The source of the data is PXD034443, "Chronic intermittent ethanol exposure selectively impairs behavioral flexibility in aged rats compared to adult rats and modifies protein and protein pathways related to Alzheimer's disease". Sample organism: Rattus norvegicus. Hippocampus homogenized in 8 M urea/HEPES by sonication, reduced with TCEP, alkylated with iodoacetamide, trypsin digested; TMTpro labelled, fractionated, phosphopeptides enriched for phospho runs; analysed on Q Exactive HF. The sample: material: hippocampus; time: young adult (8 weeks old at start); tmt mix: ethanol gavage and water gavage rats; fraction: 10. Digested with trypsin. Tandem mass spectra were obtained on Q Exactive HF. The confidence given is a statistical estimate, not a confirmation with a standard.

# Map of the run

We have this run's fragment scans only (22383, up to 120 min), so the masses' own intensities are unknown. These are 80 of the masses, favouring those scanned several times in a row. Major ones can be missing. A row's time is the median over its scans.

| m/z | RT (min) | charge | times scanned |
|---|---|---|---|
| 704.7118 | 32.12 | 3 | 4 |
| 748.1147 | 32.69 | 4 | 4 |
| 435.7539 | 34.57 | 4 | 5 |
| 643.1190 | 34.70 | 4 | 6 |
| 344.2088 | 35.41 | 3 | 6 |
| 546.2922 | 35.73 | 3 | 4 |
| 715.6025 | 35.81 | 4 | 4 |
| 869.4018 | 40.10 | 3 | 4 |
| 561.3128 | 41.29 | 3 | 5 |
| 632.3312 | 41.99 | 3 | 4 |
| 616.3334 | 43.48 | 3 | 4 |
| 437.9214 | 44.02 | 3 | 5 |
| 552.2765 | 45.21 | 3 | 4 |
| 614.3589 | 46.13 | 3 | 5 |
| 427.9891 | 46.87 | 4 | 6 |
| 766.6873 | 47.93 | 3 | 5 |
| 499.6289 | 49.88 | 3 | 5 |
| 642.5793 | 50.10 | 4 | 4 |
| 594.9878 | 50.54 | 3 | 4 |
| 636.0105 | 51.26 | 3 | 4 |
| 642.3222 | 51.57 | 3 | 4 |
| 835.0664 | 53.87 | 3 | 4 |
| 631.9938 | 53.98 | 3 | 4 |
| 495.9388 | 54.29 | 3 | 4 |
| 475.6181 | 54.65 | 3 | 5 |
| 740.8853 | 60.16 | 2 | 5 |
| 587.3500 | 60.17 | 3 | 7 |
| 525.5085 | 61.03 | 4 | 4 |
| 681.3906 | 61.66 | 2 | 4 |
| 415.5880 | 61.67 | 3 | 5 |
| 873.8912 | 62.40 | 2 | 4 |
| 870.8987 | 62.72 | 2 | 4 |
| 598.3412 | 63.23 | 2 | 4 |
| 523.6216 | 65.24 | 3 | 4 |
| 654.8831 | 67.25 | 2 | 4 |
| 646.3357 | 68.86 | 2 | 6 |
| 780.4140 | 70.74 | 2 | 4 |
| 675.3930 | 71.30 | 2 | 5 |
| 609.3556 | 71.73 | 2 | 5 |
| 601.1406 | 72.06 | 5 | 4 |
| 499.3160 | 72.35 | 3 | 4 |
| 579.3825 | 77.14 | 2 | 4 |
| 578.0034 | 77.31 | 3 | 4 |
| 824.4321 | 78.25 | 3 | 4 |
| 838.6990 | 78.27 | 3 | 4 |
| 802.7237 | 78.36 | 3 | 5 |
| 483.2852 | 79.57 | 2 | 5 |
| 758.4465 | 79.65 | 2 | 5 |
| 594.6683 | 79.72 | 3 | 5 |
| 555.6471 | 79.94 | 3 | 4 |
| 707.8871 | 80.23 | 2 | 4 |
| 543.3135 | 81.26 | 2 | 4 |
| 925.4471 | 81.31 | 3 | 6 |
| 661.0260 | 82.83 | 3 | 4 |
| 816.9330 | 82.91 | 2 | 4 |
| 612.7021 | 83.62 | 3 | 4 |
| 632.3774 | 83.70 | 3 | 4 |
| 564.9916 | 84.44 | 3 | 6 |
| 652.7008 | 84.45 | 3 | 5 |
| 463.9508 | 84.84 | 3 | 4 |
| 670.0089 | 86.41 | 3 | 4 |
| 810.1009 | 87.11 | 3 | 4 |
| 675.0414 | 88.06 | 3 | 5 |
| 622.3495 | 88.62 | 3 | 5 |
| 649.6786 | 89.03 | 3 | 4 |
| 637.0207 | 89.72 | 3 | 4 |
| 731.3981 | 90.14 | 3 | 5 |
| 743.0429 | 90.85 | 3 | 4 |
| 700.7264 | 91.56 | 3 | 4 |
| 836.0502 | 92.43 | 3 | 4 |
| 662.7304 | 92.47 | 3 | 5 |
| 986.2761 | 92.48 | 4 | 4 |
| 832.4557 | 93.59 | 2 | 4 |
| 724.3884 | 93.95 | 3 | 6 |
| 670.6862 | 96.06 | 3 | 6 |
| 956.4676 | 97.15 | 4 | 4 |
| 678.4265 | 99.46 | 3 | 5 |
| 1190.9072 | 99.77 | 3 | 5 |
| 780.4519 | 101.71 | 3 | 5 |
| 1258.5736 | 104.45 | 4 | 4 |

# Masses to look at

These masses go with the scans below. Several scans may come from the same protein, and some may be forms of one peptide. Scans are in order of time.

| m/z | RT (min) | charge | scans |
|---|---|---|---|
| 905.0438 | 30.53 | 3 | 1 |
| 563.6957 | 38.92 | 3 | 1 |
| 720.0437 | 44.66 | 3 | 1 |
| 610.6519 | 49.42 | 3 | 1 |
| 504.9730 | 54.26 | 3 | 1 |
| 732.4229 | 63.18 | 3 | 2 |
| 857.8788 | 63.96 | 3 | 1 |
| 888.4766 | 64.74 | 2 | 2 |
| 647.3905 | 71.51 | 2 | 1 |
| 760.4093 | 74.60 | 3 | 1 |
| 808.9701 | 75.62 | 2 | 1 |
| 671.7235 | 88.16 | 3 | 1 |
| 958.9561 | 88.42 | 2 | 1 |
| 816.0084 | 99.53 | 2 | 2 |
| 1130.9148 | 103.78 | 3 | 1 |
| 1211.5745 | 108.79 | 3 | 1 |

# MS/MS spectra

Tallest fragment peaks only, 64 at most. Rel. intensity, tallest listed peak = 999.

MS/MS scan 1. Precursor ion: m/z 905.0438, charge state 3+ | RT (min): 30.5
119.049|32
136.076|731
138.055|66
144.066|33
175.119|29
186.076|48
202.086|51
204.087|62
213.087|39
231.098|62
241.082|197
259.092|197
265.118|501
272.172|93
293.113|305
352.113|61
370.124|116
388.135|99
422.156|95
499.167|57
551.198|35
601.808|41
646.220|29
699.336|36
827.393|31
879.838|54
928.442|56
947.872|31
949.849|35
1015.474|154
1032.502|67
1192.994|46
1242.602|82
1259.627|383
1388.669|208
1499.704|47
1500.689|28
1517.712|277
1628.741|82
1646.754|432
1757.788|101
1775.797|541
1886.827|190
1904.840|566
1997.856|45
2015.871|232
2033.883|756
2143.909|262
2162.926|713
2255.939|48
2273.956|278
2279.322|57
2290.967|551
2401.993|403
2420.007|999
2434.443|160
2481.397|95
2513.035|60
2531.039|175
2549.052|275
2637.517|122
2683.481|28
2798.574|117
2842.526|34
What each peak is:
175.119 y(1) +R
272.172 y(2) +P
1032.502 y(8)
601.808 y(10) 2+ +GI
1259.627 y(11) +G
1388.669 y(12) +E
1517.712 y(13) +E
1646.754 y(14) +E
1775.797 y(15) +E
1904.840 y(16) +E
2033.883 y(17) +E
2162.926 y(18) +E
293.113 b(2) +YE
422.156 b(3) +E
551.198 b(4) +E
699.336 y(5)-NH3
827.393 y(6)-NH3
928.442 y(7)-NH3
1015.474 y(8)-NH3
1242.602 y(11)-NH3
1499.704 y(13)-H2O
1500.689 y(13)-NH3
1628.741 y(14)-H2O
1757.788 y(15)-H2O
1886.827 y(16)-H2O
2015.871 y(17)-H2O
2273.956 y(19)-H2O
265.118 a(2)
231.098 int EE-CO
241.082 int EE-H2O
259.092 int EE
370.124 int EEE-H2O
388.135 int EEE
136.076 Imm-Y
Suggested sequence: YEEEEEEEEEEGGISTQQC[+57.0215]RPR, confident

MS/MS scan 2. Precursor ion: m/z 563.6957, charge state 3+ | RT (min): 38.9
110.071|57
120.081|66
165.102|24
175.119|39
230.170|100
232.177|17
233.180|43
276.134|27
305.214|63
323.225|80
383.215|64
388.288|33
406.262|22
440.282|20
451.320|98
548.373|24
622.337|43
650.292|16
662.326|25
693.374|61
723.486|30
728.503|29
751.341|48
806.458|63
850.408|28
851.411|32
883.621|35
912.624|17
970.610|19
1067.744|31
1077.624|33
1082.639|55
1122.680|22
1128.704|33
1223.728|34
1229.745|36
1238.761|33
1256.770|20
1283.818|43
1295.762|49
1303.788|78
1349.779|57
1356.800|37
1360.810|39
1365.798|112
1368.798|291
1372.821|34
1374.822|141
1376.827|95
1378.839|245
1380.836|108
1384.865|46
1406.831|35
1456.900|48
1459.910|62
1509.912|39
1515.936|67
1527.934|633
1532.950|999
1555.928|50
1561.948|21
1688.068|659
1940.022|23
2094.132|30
What each peak is:
451.320 y(1) +K[+304.2071]
883.621 y(2) +K[+304.2071]
1067.744 y(4) +AI
1283.818 y(6) +SE
406.262 b(1) +[+304.2071]-T
622.337 b(3) +SE
693.374 b(4) +A
806.458 b(5) +I
1238.761 b(6) +K[+304.2071]
305.214 whole tag
Suggested sequence: [+304.2071]-TSEAIK[+304.2071]K[+304.2071], probable

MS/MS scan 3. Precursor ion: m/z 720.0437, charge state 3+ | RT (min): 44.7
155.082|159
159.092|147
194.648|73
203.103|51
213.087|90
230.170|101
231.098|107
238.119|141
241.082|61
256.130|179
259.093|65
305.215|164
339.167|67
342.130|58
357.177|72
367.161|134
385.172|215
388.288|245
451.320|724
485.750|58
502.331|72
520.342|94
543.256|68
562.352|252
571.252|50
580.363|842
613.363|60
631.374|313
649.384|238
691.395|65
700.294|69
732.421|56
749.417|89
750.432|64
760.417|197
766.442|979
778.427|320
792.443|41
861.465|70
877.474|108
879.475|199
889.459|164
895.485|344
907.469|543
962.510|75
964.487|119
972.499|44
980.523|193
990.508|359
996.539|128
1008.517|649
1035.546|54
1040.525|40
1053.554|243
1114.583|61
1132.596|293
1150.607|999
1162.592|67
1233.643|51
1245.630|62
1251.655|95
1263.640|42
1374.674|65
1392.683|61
What each peak is:
451.320 y(1) +K[+304.2071]
580.363 y(2) +E
766.442 y(3) +W
895.485 y(4) +E
996.539 y(5) +T
1053.554 y(6) +G
1150.607 y(7) +P
1251.655 y(8) +T
649.384 b(3) +ESK[+304.2071]
778.427 b(4) +E
907.469 b(5) +E
1008.517 b(6) +T
1162.592 b(8) +PG
1263.640 b(9) +T
1392.683 b(10) +E
562.352 y(2)-H2O
749.417 y(3)-NH3
877.474 y(4)-H2O
1035.546 y(6)-H2O
1132.596 y(7)-H2O
1233.643 y(8)-H2O
631.374 b(3)-H2O
760.417 b(4)-H2O
889.459 b(5)-H2O
990.508 b(6)-H2O
1245.630 b(9)-H2O
1374.674 b(10)-H2O
750.432 a(4)
879.475 a(5)
980.523 a(6)
155.082 int PG
203.103 int ET-CO
213.087 int ET-H2O
231.098 int ET
238.119 int TPG-H2O
241.082 int EE-H2O
256.130 int TPG
259.093 int EE
357.177 int TPGT
385.172 int ETPG
502.331 int SK[+304.2071]-H2O
520.342 int SK[+304.2071]
571.252 int PGTEW
691.395 int K[+304.2071]EE
700.294 int PGTEWE
792.443 int K[+304.2071]EET
159.092 Imm-W
305.215 whole tag
Suggested sequence: ESK[+304.2071]EETPGTEWEK[+304.2071], confident

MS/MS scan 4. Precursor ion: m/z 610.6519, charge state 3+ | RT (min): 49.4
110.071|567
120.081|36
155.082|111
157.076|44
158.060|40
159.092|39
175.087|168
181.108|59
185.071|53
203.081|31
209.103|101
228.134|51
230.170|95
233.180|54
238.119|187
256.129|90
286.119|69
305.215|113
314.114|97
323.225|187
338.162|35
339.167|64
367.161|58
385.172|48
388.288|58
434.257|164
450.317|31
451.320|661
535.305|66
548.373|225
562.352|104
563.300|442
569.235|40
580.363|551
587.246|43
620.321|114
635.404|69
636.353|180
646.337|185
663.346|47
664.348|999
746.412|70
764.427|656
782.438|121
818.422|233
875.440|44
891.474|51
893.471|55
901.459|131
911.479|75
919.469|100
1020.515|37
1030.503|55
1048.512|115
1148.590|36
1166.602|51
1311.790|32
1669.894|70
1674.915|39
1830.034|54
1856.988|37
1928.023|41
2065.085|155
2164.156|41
What each peak is:
451.320 y(1) +K[+304.2071]
580.363 y(2) +E
782.438 y(3) +W[+15.9949]
911.479 y(4) +E
1166.602 y(7) +PGT
434.257 b(1) +[+304.2071]-E
563.300 b(2) +E
664.348 b(3) +T
818.422 b(5) +PG
919.469 b(6) +T
1048.512 b(7) +E
562.352 y(2)-H2O
764.427 y(3)-H2O
893.471 y(4)-H2O
1148.590 y(7)-H2O
646.337 b(3)-H2O
901.459 b(6)-H2O
1030.503 b(7)-H2O
535.305 a(2)
636.353 a(3)
891.474 a(6)
1020.515 a(7)
155.082 int PG
238.119 int TPG-H2O
256.129 int TPG
385.172 int ETPG
587.246 int PGTEW[+15.9949]
159.092 Imm-W
305.215 whole tag
Suggested sequence: [+304.2071]-EETPGTEW[+15.9949]EK[+304.2071], probable

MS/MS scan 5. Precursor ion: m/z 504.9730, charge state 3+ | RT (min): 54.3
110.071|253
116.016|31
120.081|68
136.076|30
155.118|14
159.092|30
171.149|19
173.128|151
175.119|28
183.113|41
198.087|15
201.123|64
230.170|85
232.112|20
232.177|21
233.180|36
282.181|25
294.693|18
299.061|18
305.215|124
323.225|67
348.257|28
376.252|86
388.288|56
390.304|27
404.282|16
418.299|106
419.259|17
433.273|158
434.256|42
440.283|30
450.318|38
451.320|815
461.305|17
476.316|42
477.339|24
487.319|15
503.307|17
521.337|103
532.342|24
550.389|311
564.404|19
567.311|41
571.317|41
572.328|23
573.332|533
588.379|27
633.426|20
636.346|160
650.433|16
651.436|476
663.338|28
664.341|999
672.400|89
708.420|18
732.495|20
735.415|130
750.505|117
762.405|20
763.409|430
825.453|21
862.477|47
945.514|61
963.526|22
What each peak is:
451.320 y(1) +K[+304.2071]
550.389 y(2) +V
651.436 y(3) +T
750.505 y(4) +V
376.252 b(1) +[+304.2071]-A
433.273 b(2) +G
664.341 b(4) +AC[+57.0215]
763.409 b(5) +V
862.477 b(6) +V
963.526 b(7) +T
633.426 y(3)-H2O
732.495 y(4)-H2O
945.514 b(7)-H2O
348.257 a(1)
476.316 a(3)
636.346 a(4)
735.415 a(5)
173.128 int VT-CO
183.113 int VT-H2O
201.123 int VT
305.215 whole tag
Suggested sequence: [+304.2071]-AGAC[+57.0215]VVTVK[+304.2071], confident

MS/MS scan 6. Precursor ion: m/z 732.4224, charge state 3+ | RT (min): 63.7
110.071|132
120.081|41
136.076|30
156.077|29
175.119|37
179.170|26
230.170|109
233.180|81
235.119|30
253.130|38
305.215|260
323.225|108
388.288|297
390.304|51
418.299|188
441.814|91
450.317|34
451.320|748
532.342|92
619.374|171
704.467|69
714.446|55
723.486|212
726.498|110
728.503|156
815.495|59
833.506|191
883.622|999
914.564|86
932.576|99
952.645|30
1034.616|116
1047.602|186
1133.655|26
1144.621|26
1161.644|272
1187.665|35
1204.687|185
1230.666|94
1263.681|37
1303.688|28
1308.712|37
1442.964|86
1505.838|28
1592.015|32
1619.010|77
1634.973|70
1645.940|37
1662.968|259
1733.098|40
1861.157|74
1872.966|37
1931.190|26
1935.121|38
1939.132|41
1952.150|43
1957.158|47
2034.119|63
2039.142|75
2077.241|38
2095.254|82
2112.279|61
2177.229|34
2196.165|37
What each peak is:
451.320 y(1) +K[+304.2071]
883.622 y(2) +K[+304.2071]
1034.616 y(3) +C[+47.9847]
1263.681 y(5) +DN
418.299 b(1) +[+304.2071]-I
532.342 b(2) +N
619.374 b(3) +S
833.506 b(5) +IT
932.576 b(6) +V
1047.602 b(7) +D
1161.644 b(8) +N
714.446 b(4)-H2O
815.495 b(5)-H2O
914.564 b(6)-H2O
1144.621 b(8)-NH3
390.304 a(1)
1133.655 a(8)
305.215 whole tag
Suggested sequence: [+304.2071]-INSITVDNC[+47.9847]K[+304.2071]K[+304.2071], probable

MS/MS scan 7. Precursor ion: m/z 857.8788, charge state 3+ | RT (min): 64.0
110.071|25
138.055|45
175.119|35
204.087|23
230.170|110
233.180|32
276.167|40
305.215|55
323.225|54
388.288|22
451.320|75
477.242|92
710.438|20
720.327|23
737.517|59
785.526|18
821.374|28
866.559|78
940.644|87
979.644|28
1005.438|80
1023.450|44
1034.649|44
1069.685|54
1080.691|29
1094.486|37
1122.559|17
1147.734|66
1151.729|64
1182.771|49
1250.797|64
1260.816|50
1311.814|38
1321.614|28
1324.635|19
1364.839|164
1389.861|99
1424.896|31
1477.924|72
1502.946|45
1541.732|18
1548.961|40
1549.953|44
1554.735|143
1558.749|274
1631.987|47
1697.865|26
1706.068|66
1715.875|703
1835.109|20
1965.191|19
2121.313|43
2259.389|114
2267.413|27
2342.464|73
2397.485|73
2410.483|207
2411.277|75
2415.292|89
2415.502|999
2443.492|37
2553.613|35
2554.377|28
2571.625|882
What each peak is:
451.320 y(1) +K[+304.2071]
940.644 y(3) +GK[+304.2071]
1069.685 y(4) +E
1182.771 y(5) +L
1311.814 y(6) +E
1424.896 y(7) +L
1706.068 y(10) +PAL
1835.109 y(11) +E
737.517 b(1) +[+304.2071]-K[+304.2071]
866.559 b(2) +E
1034.649 b(4) +PA
1147.734 b(5) +L
1260.816 b(6) +L
1389.861 b(7) +E
1502.946 b(8) +L
1631.987 b(9) +E
2121.313 b(11) +GK[+304.2071]
2571.625 p
305.215 whole tag
Suggested sequence: [+304.2071]-K[+304.2071]EPALLELEGK[+304.2071]K[+304.2071], confident

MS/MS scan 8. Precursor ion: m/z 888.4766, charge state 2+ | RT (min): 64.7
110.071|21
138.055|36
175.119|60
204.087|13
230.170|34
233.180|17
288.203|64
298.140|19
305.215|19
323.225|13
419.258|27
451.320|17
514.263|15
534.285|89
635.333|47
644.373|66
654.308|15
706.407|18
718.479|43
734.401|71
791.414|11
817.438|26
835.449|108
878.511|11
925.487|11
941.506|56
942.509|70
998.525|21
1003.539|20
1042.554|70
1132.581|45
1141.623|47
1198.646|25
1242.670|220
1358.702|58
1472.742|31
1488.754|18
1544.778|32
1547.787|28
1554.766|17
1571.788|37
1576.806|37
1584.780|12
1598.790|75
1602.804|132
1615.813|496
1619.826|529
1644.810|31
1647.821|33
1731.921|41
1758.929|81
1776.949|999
What each peak is:
175.119 y(1) +R
288.203 y(2) +L
644.373 y(5) +LNE
941.506 y(8) +PAE
1042.554 y(9) +T
1141.623 y(10) +V
1242.670 y(11) +T
419.258 b(1) +[+304.2071]-N
534.285 b(2) +D
635.333 b(3) +T
734.401 b(4) +V
835.449 b(5) +T
1003.539 b(7) +PA
1132.581 b(8) +E
1488.754 b(11) +LNE
514.263 y(4)-NH3
817.438 b(5)-H2O
706.407 a(4)
298.140 int PAE
654.308 int PAELNE
305.215 whole tag
Suggested sequence: [+304.2071]-NDTVTPAELNELR, confident

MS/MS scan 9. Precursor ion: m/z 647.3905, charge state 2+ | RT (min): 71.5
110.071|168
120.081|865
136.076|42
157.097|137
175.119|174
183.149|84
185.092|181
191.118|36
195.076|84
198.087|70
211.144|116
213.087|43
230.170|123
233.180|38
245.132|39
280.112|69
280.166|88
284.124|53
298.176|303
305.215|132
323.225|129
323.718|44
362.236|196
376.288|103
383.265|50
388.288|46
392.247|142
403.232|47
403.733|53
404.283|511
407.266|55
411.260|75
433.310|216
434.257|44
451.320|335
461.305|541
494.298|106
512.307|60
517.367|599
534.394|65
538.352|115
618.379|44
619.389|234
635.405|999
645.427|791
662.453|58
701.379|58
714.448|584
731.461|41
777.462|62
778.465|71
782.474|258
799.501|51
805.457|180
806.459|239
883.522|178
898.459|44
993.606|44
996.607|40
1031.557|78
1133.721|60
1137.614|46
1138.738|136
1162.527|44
What each peak is:
451.320 y(1) +K[+304.2071]
538.352 y(2) +S
635.405 y(3) +P
782.474 y(4) +F
883.522 y(5) +T
996.607 y(6) +L
185.092 b(2) +SP
298.176 b(3) +L
411.260 b(4) +L
512.307 b(5) +T
433.310 y(1)-H2O
618.379 y(3)-NH3
280.166 b(3)-H2O
494.298 b(5)-H2O
157.097 a(2)
383.265 a(4)
120.081 Imm-F
305.215 whole tag
Suggested sequence: SPLLTFPSK[+304.2071], confident

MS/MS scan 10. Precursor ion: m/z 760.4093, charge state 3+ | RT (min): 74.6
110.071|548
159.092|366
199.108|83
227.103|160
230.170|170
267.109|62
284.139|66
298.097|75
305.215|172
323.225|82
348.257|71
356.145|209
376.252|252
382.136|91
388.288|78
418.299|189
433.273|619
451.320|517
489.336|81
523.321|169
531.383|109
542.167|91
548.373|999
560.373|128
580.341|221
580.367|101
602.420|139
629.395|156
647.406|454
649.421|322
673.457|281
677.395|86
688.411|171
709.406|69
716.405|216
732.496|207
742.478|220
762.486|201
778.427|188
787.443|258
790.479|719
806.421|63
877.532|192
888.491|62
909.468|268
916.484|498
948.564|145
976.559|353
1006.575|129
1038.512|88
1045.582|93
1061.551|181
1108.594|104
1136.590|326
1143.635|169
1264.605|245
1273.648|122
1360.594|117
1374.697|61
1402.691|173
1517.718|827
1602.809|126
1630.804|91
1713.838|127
What each peak is:
451.320 y(1) +K[+304.2071]
548.373 y(2) +P
649.421 y(3) +T
877.532 y(5) +DI
1006.575 y(6) +E
1143.635 y(7) +H
376.252 b(1) +[+304.2071]-A
523.321 b(2) +F
580.341 b(3) +G
677.395 b(4) +P
790.479 b(5) +L
976.559 b(6) +W
1136.590 b(7) +C[+57.0215]
1273.648 b(8) +H
1402.691 b(9) +E
1517.718 b(10) +D
1630.804 b(11) +I
1713.838 b(12)-H2O
348.257 a(1)
762.486 a(5)
948.564 a(6)
1108.594 a(7)
1374.697 a(9)
1602.809 a(11)
199.108 int TP
267.109 int HE
298.097 int C[+57.0215]H
382.136 int HED
542.167 int C[+57.0215]HED
110.071 Imm-H
159.092 Imm-W
305.215 whole tag
Suggested sequence: [+304.2071]-AFGPLWC[+57.0215]HEDITPK[+304.2071], confident

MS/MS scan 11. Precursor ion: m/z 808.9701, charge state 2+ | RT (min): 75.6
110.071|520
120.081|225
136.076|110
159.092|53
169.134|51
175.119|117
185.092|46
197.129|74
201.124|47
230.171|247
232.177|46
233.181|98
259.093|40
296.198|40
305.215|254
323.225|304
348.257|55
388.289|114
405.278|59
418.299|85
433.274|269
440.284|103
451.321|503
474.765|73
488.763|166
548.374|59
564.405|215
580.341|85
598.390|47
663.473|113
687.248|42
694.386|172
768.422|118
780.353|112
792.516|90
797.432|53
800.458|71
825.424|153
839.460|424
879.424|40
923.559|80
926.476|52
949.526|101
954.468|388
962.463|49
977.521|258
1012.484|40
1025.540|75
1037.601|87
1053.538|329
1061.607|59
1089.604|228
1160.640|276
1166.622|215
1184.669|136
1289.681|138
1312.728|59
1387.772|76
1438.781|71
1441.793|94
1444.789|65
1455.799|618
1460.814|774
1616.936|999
What each peak is:
451.321 y(1) +K[+304.2071]
564.405 y(2) +L
663.473 y(3) +V
792.516 y(4) +E
923.559 y(5) +M
1037.601 y(6) +N
1184.669 y(7) +F
433.274 b(1) +[+304.2071]-Q
580.341 b(2) +F
694.386 b(3) +N
825.424 b(4) +M
954.468 b(5) +E
1053.538 b(6) +V
1166.622 b(7) +L
405.278 a(1)
797.432 a(4)
926.476 a(5)
1025.540 a(6)
800.458 p-NH3 2+
1616.936 p
120.081 Imm-F
305.215 whole tag
Suggested sequence: [+304.2071]-QFNMEVLK[+304.2071], confident

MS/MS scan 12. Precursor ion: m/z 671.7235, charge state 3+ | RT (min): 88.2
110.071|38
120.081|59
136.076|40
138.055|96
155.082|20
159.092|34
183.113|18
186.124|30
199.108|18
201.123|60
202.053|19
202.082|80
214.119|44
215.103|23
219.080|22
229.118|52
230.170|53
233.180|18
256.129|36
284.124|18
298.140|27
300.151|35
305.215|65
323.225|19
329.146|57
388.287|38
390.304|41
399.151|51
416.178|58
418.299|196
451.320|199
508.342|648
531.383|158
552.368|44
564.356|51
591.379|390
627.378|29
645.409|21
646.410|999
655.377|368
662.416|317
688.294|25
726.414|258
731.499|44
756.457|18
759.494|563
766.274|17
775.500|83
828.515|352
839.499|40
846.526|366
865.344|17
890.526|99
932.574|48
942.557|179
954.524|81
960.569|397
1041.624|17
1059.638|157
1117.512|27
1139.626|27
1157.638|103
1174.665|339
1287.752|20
What each peak is:
451.320 y(1) +K[+304.2071]
508.342 y(2) +G
655.377 y(3) +M[+15.9949]
726.414 y(4) +A
839.499 y(5) +L
954.524 y(6) +D
418.299 b(1) +[+304.2071]-I
531.383 b(2) +L
646.410 b(3) +D
759.494 b(4) +I
846.526 b(5) +S
960.569 b(6) +N
1059.638 b(7) +V
1174.665 b(8) +D
1287.752 b(9) +L
591.379 y(3)-CH4SO
662.416 y(4)-CH4SO
775.500 y(5)-CH4SO
890.526 y(6)-CH4SO
828.515 b(5)-H2O
942.557 b(6)-H2O
1041.624 b(7)-H2O
1157.638 b(8)-NH3
390.304 a(1)
731.499 a(4)
932.574 a(6)
183.113 int IS-H2O
186.124 int NV-CO
201.123 int IS
202.082 int SN
214.119 int NV
215.103 int VD
219.080 int AM[+15.9949]
229.118 int LD
329.146 int NVD
416.178 int SNVD
305.215 whole tag
Suggested sequence: [+304.2071]-ILDISNVDLAM[+15.9949]GK[+304.2071], confident

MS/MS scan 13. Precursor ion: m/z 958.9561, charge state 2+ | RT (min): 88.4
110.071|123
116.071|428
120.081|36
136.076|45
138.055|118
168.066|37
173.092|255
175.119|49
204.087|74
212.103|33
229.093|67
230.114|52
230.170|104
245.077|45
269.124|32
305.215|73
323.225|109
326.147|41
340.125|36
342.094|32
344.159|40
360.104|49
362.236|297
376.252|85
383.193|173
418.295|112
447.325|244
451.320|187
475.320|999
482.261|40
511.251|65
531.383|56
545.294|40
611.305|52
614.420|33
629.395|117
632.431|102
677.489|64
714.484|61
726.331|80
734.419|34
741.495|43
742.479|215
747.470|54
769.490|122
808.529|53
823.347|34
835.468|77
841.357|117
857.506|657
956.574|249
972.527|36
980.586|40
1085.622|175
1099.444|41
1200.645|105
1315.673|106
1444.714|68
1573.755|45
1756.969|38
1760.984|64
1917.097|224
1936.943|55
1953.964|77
What each peak is:
116.071 y(1) +P
173.092 y(2) +G
230.114 y(3) +G
344.159 y(5) +GG
362.236 b(1) +[+304.2071]-G
475.320 b(2) +I
629.395 b(4) +PG
742.479 b(5) +L
857.506 b(6) +D
956.574 b(7) +V
1085.622 b(8) +E
1200.645 b(9) +D
1315.673 b(10) +D
1444.714 b(11) +E
1573.755 b(12) +E
212.103 y(3)-H2O
269.124 y(4)-H2O
447.325 a(2)
714.484 a(5)
229.093 int GGGG
245.077 int ED
342.094 int EDD-H2O
360.104 int EDD
383.193 int PGLD
482.261 int PGLDV
611.305 int PGLDVE
305.215 whole tag
Suggested sequence: [+304.2071]-GIPGLDVEDDEEGGGGP, confident

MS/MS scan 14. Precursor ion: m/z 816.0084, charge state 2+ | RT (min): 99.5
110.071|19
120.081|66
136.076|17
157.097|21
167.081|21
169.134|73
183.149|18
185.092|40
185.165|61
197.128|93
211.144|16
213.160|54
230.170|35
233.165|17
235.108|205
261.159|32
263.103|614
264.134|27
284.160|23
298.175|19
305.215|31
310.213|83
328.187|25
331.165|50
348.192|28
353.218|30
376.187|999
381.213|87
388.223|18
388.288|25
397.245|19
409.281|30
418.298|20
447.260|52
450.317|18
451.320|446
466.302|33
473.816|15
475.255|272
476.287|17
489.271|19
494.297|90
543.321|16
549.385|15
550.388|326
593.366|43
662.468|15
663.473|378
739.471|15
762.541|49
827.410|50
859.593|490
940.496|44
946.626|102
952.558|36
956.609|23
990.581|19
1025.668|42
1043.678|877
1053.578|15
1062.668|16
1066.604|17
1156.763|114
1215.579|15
What each peak is:
451.320 y(1) +K[+304.2071]
550.388 y(2) +V
663.473 y(3) +L
762.541 y(4) +V
859.593 y(5) +P
946.626 y(6) +S
473.816 y(6) 2+
1043.678 y(7) +P
1156.763 y(8) +I
263.103 b(2) +DF
376.187 b(3) +L
475.255 b(4) +V
1025.668 y(7)-H2O
235.108 a(2)
348.192 a(3)
447.260 a(4)
157.097 int PS-CO
167.081 int PS-H2O
169.134 int PV-CO
183.149 int IP-CO
185.092 int PS
185.165 int LV-CO
197.128 int PV
211.144 int IP
213.160 int LV
233.165 int FL-CO
261.159 int FL
284.160 int SPV
298.175 int IPS
310.213 int VIP
381.213 int PSPV
397.245 int VIPS
409.281 int PVLV
494.297 int PSPVL
593.366 int PSPVLV
120.081 Imm-F
305.215 whole tag
Suggested sequence: DFLVIPSPVLVK[+304.2071], confident

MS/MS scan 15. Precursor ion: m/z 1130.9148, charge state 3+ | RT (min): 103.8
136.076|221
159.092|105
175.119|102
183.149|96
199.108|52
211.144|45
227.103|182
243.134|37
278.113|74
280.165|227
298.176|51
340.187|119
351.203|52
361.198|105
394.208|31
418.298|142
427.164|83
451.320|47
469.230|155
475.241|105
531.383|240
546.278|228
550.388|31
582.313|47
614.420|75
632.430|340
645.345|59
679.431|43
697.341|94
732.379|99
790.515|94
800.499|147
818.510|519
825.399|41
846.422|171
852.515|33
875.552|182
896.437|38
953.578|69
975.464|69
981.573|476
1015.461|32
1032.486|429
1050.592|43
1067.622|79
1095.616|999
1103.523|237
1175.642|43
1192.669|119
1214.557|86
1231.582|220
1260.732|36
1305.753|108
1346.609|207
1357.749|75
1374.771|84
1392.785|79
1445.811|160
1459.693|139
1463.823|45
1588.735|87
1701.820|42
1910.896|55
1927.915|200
What each peak is:
175.119 y(1) +R
361.198 y(2) +W
475.241 y(3) +N
546.278 y(4) +A
645.345 y(5) +V
732.379 y(6) +S
846.422 y(7) +N
975.464 y(8) +E
1032.486 y(9) +G
1103.523 y(10) +A
1231.582 y(11) +Q
1346.609 y(12) +D
1459.693 y(13) +L
1588.735 y(14) +E
1701.820 y(15) +L
1927.915 y(17) +PE
418.298 b(1) +[+304.2071]-L
531.383 b(2) +I
632.430 b(3) +T
818.510 b(4) +W
981.573 b(5) +Y
1095.616 b(6) +N
1192.669 b(7) +P
1305.753 b(8) +L
1392.785 b(9) +S
1463.823 b(10) +A
1015.461 y(9)-NH3
1214.557 y(11)-NH3
1910.896 y(17)-NH3
614.420 b(3)-H2O
800.499 b(4)-H2O
1175.642 b(7)-NH3
1374.771 b(9)-H2O
1445.811 b(10)-H2O
790.515 a(4)
953.578 a(5)
1067.622 a(6)
183.149 int PL-CO
199.108 int PE-CO
211.144 int PL
227.103 int PE
243.134 int EL
278.113 int YN
280.165 int PLS-H2O
298.176 int PLS
340.187 int PEL
469.230 int PELE
582.313 int PELEL
697.341 int PELELD
136.076 Imm-Y
159.092 Imm-W
Suggested sequence: [+304.2071]-LITWYNPLSAPELELDQAGENSVANWR, confident

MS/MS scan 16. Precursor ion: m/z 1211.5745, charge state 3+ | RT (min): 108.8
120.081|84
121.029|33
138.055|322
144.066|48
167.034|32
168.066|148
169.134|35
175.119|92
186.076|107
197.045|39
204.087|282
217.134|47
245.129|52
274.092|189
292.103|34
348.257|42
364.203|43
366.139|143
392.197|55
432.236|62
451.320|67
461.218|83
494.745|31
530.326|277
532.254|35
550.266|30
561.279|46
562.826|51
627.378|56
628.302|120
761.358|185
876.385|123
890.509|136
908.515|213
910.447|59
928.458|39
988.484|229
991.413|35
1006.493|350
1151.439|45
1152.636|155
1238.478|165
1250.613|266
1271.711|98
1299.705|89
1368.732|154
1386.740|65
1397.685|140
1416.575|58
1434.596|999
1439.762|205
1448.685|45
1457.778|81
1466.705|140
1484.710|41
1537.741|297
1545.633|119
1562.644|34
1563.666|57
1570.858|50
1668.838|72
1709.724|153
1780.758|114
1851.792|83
What each peak is:
175.119 y(1) +R
432.236 y(3) +AW
561.279 y(4) +E
761.358 y(6) +AE
876.385 y(7) +D
991.413 y(8) +D
1151.439 y(9) +C[+57.0215]
1238.478 y(10) +S
1434.596 y(12) +PV
1562.644 y(13) +Q
1709.724 y(14) +F
1780.758 y(15) +A
1851.792 y(16) +A
628.302 b(3) +[+304.2071]-GVS[+79.9663]
1006.493 b(7)
1250.613 b(9) +PF
1397.685 b(10) +F
1484.710 b(11) +S
1668.838 b(13) +AI
1416.575 y(12)-H2O
1545.633 y(13)-NH3
530.326 b(3)-H3PO4
627.378 b(4)-H3PO4
908.515 b(7)-H3PO4
988.484 b(7)-H2O
1152.636 b(9)-H3PO4
1299.705 b(10)-H3PO4
1386.740 b(11)-H3PO4
1466.705 b(11)-H2O
1457.778 b(12)-H3PO4
1537.741 b(12)-H2O
1570.858 b(13)-H3PO4
217.134 int PF-CO
245.129 int PF
392.197 int PFF
550.266 int PFFSA
120.081 Imm-F
Suggested sequence: [+304.2071]-GVS[+79.9663]PPPSPFFSAILAAFQPVSC[+57.0215]DDAEEAWR, probable

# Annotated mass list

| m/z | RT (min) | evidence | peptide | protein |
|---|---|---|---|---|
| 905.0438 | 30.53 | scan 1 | YEEEEEEEEEEGGISTQQC[+57.0215]RPR | Prickle2 |
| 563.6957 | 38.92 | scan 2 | [+304.2071]-TSEAIK[+304.2071]K[+304.2071] | Timm44 |
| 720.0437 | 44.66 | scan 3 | ESK[+304.2071]EETPGTEWEK[+304.2071] | Cltb |
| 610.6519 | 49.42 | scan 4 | [+304.2071]-EETPGTEW[+15.9949]EK[+304.2071] | Cltb |
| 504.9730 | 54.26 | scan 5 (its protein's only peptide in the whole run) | [+304.2071]-AGAC[+57.0215]VVTVK[+304.2071] | Klhl5 (rests on one peptide) |
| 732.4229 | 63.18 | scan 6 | [+304.2071]-INSITVDNC[+47.9847]K[+304.2071]K[+304.2071] | Cap1 |
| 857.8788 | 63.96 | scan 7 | [+304.2071]-K[+304.2071]EPALLELEGK[+304.2071]K[+304.2071] | Cap1 |
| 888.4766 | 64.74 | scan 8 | [+304.2071]-NDTVTPAELNELR | Pi4ka |
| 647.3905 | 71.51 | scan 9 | SPLLTFPSK[+304.2071] | Pi4ka |
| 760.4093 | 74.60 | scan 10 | [+304.2071]-AFGPLWC[+57.0215]HEDITPK[+304.2071] | Fry |
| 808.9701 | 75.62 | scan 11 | [+304.2071]-QFNMEVLK[+304.2071] | Fry |
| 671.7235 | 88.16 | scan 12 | [+304.2071]-ILDISNVDLAM[+15.9949]GK[+304.2071] | Timm44 |
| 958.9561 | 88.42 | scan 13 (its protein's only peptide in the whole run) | [+304.2071]-GIPGLDVEDDEEGGGGP | Akap8l (rests on one peptide) |
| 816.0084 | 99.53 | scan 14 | DFLVIPSPVLVK[+304.2071] | Pi4ka |
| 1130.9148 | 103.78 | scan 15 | [+304.2071]-LITWYNPLSAPELELDQAGENSVANWR | Pi4ka |
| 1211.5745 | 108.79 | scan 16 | [+304.2071]-GVS[+79.9663]PPPSPFFSAILAAFQPVSC[+57.0215]DDAEEAWR | Fry |

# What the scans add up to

- Scans 2 and 12: 2 peptides of Mitochondrial import inner membrane translocase subunit TIM44 (Timm44, O35094). These scans cover residues 115-121 and 370-382 of its 453 residues.
- Scans 3 and 4: 2 peptides of Clathrin light chain B (Cltb, P08082). These scans cover residues 182-194 of its 229 residues.
- Scans 6 and 7: 2 peptides of Adenylyl cyclase-associated protein 1 (Cap1, Q08163). These scans cover residues 316-327 and 366-376 of its 474 residues.
- Scans 8, 9, 14 and 15: 4 peptides of Phosphatidylinositol 4-kinase alpha (Pi4ka, O08662). These scans cover residues 503-514, 824-832, 847-859 and 1497-1523 of its 2096 residues.
- Scans 10, 11 and 16: 3 peptides of FRY microtubule binding protein (Fry, A0A096MKB4). These scans cover residues 1847-1860, 2306-2313 and 2699-2728 of its 3056 residues.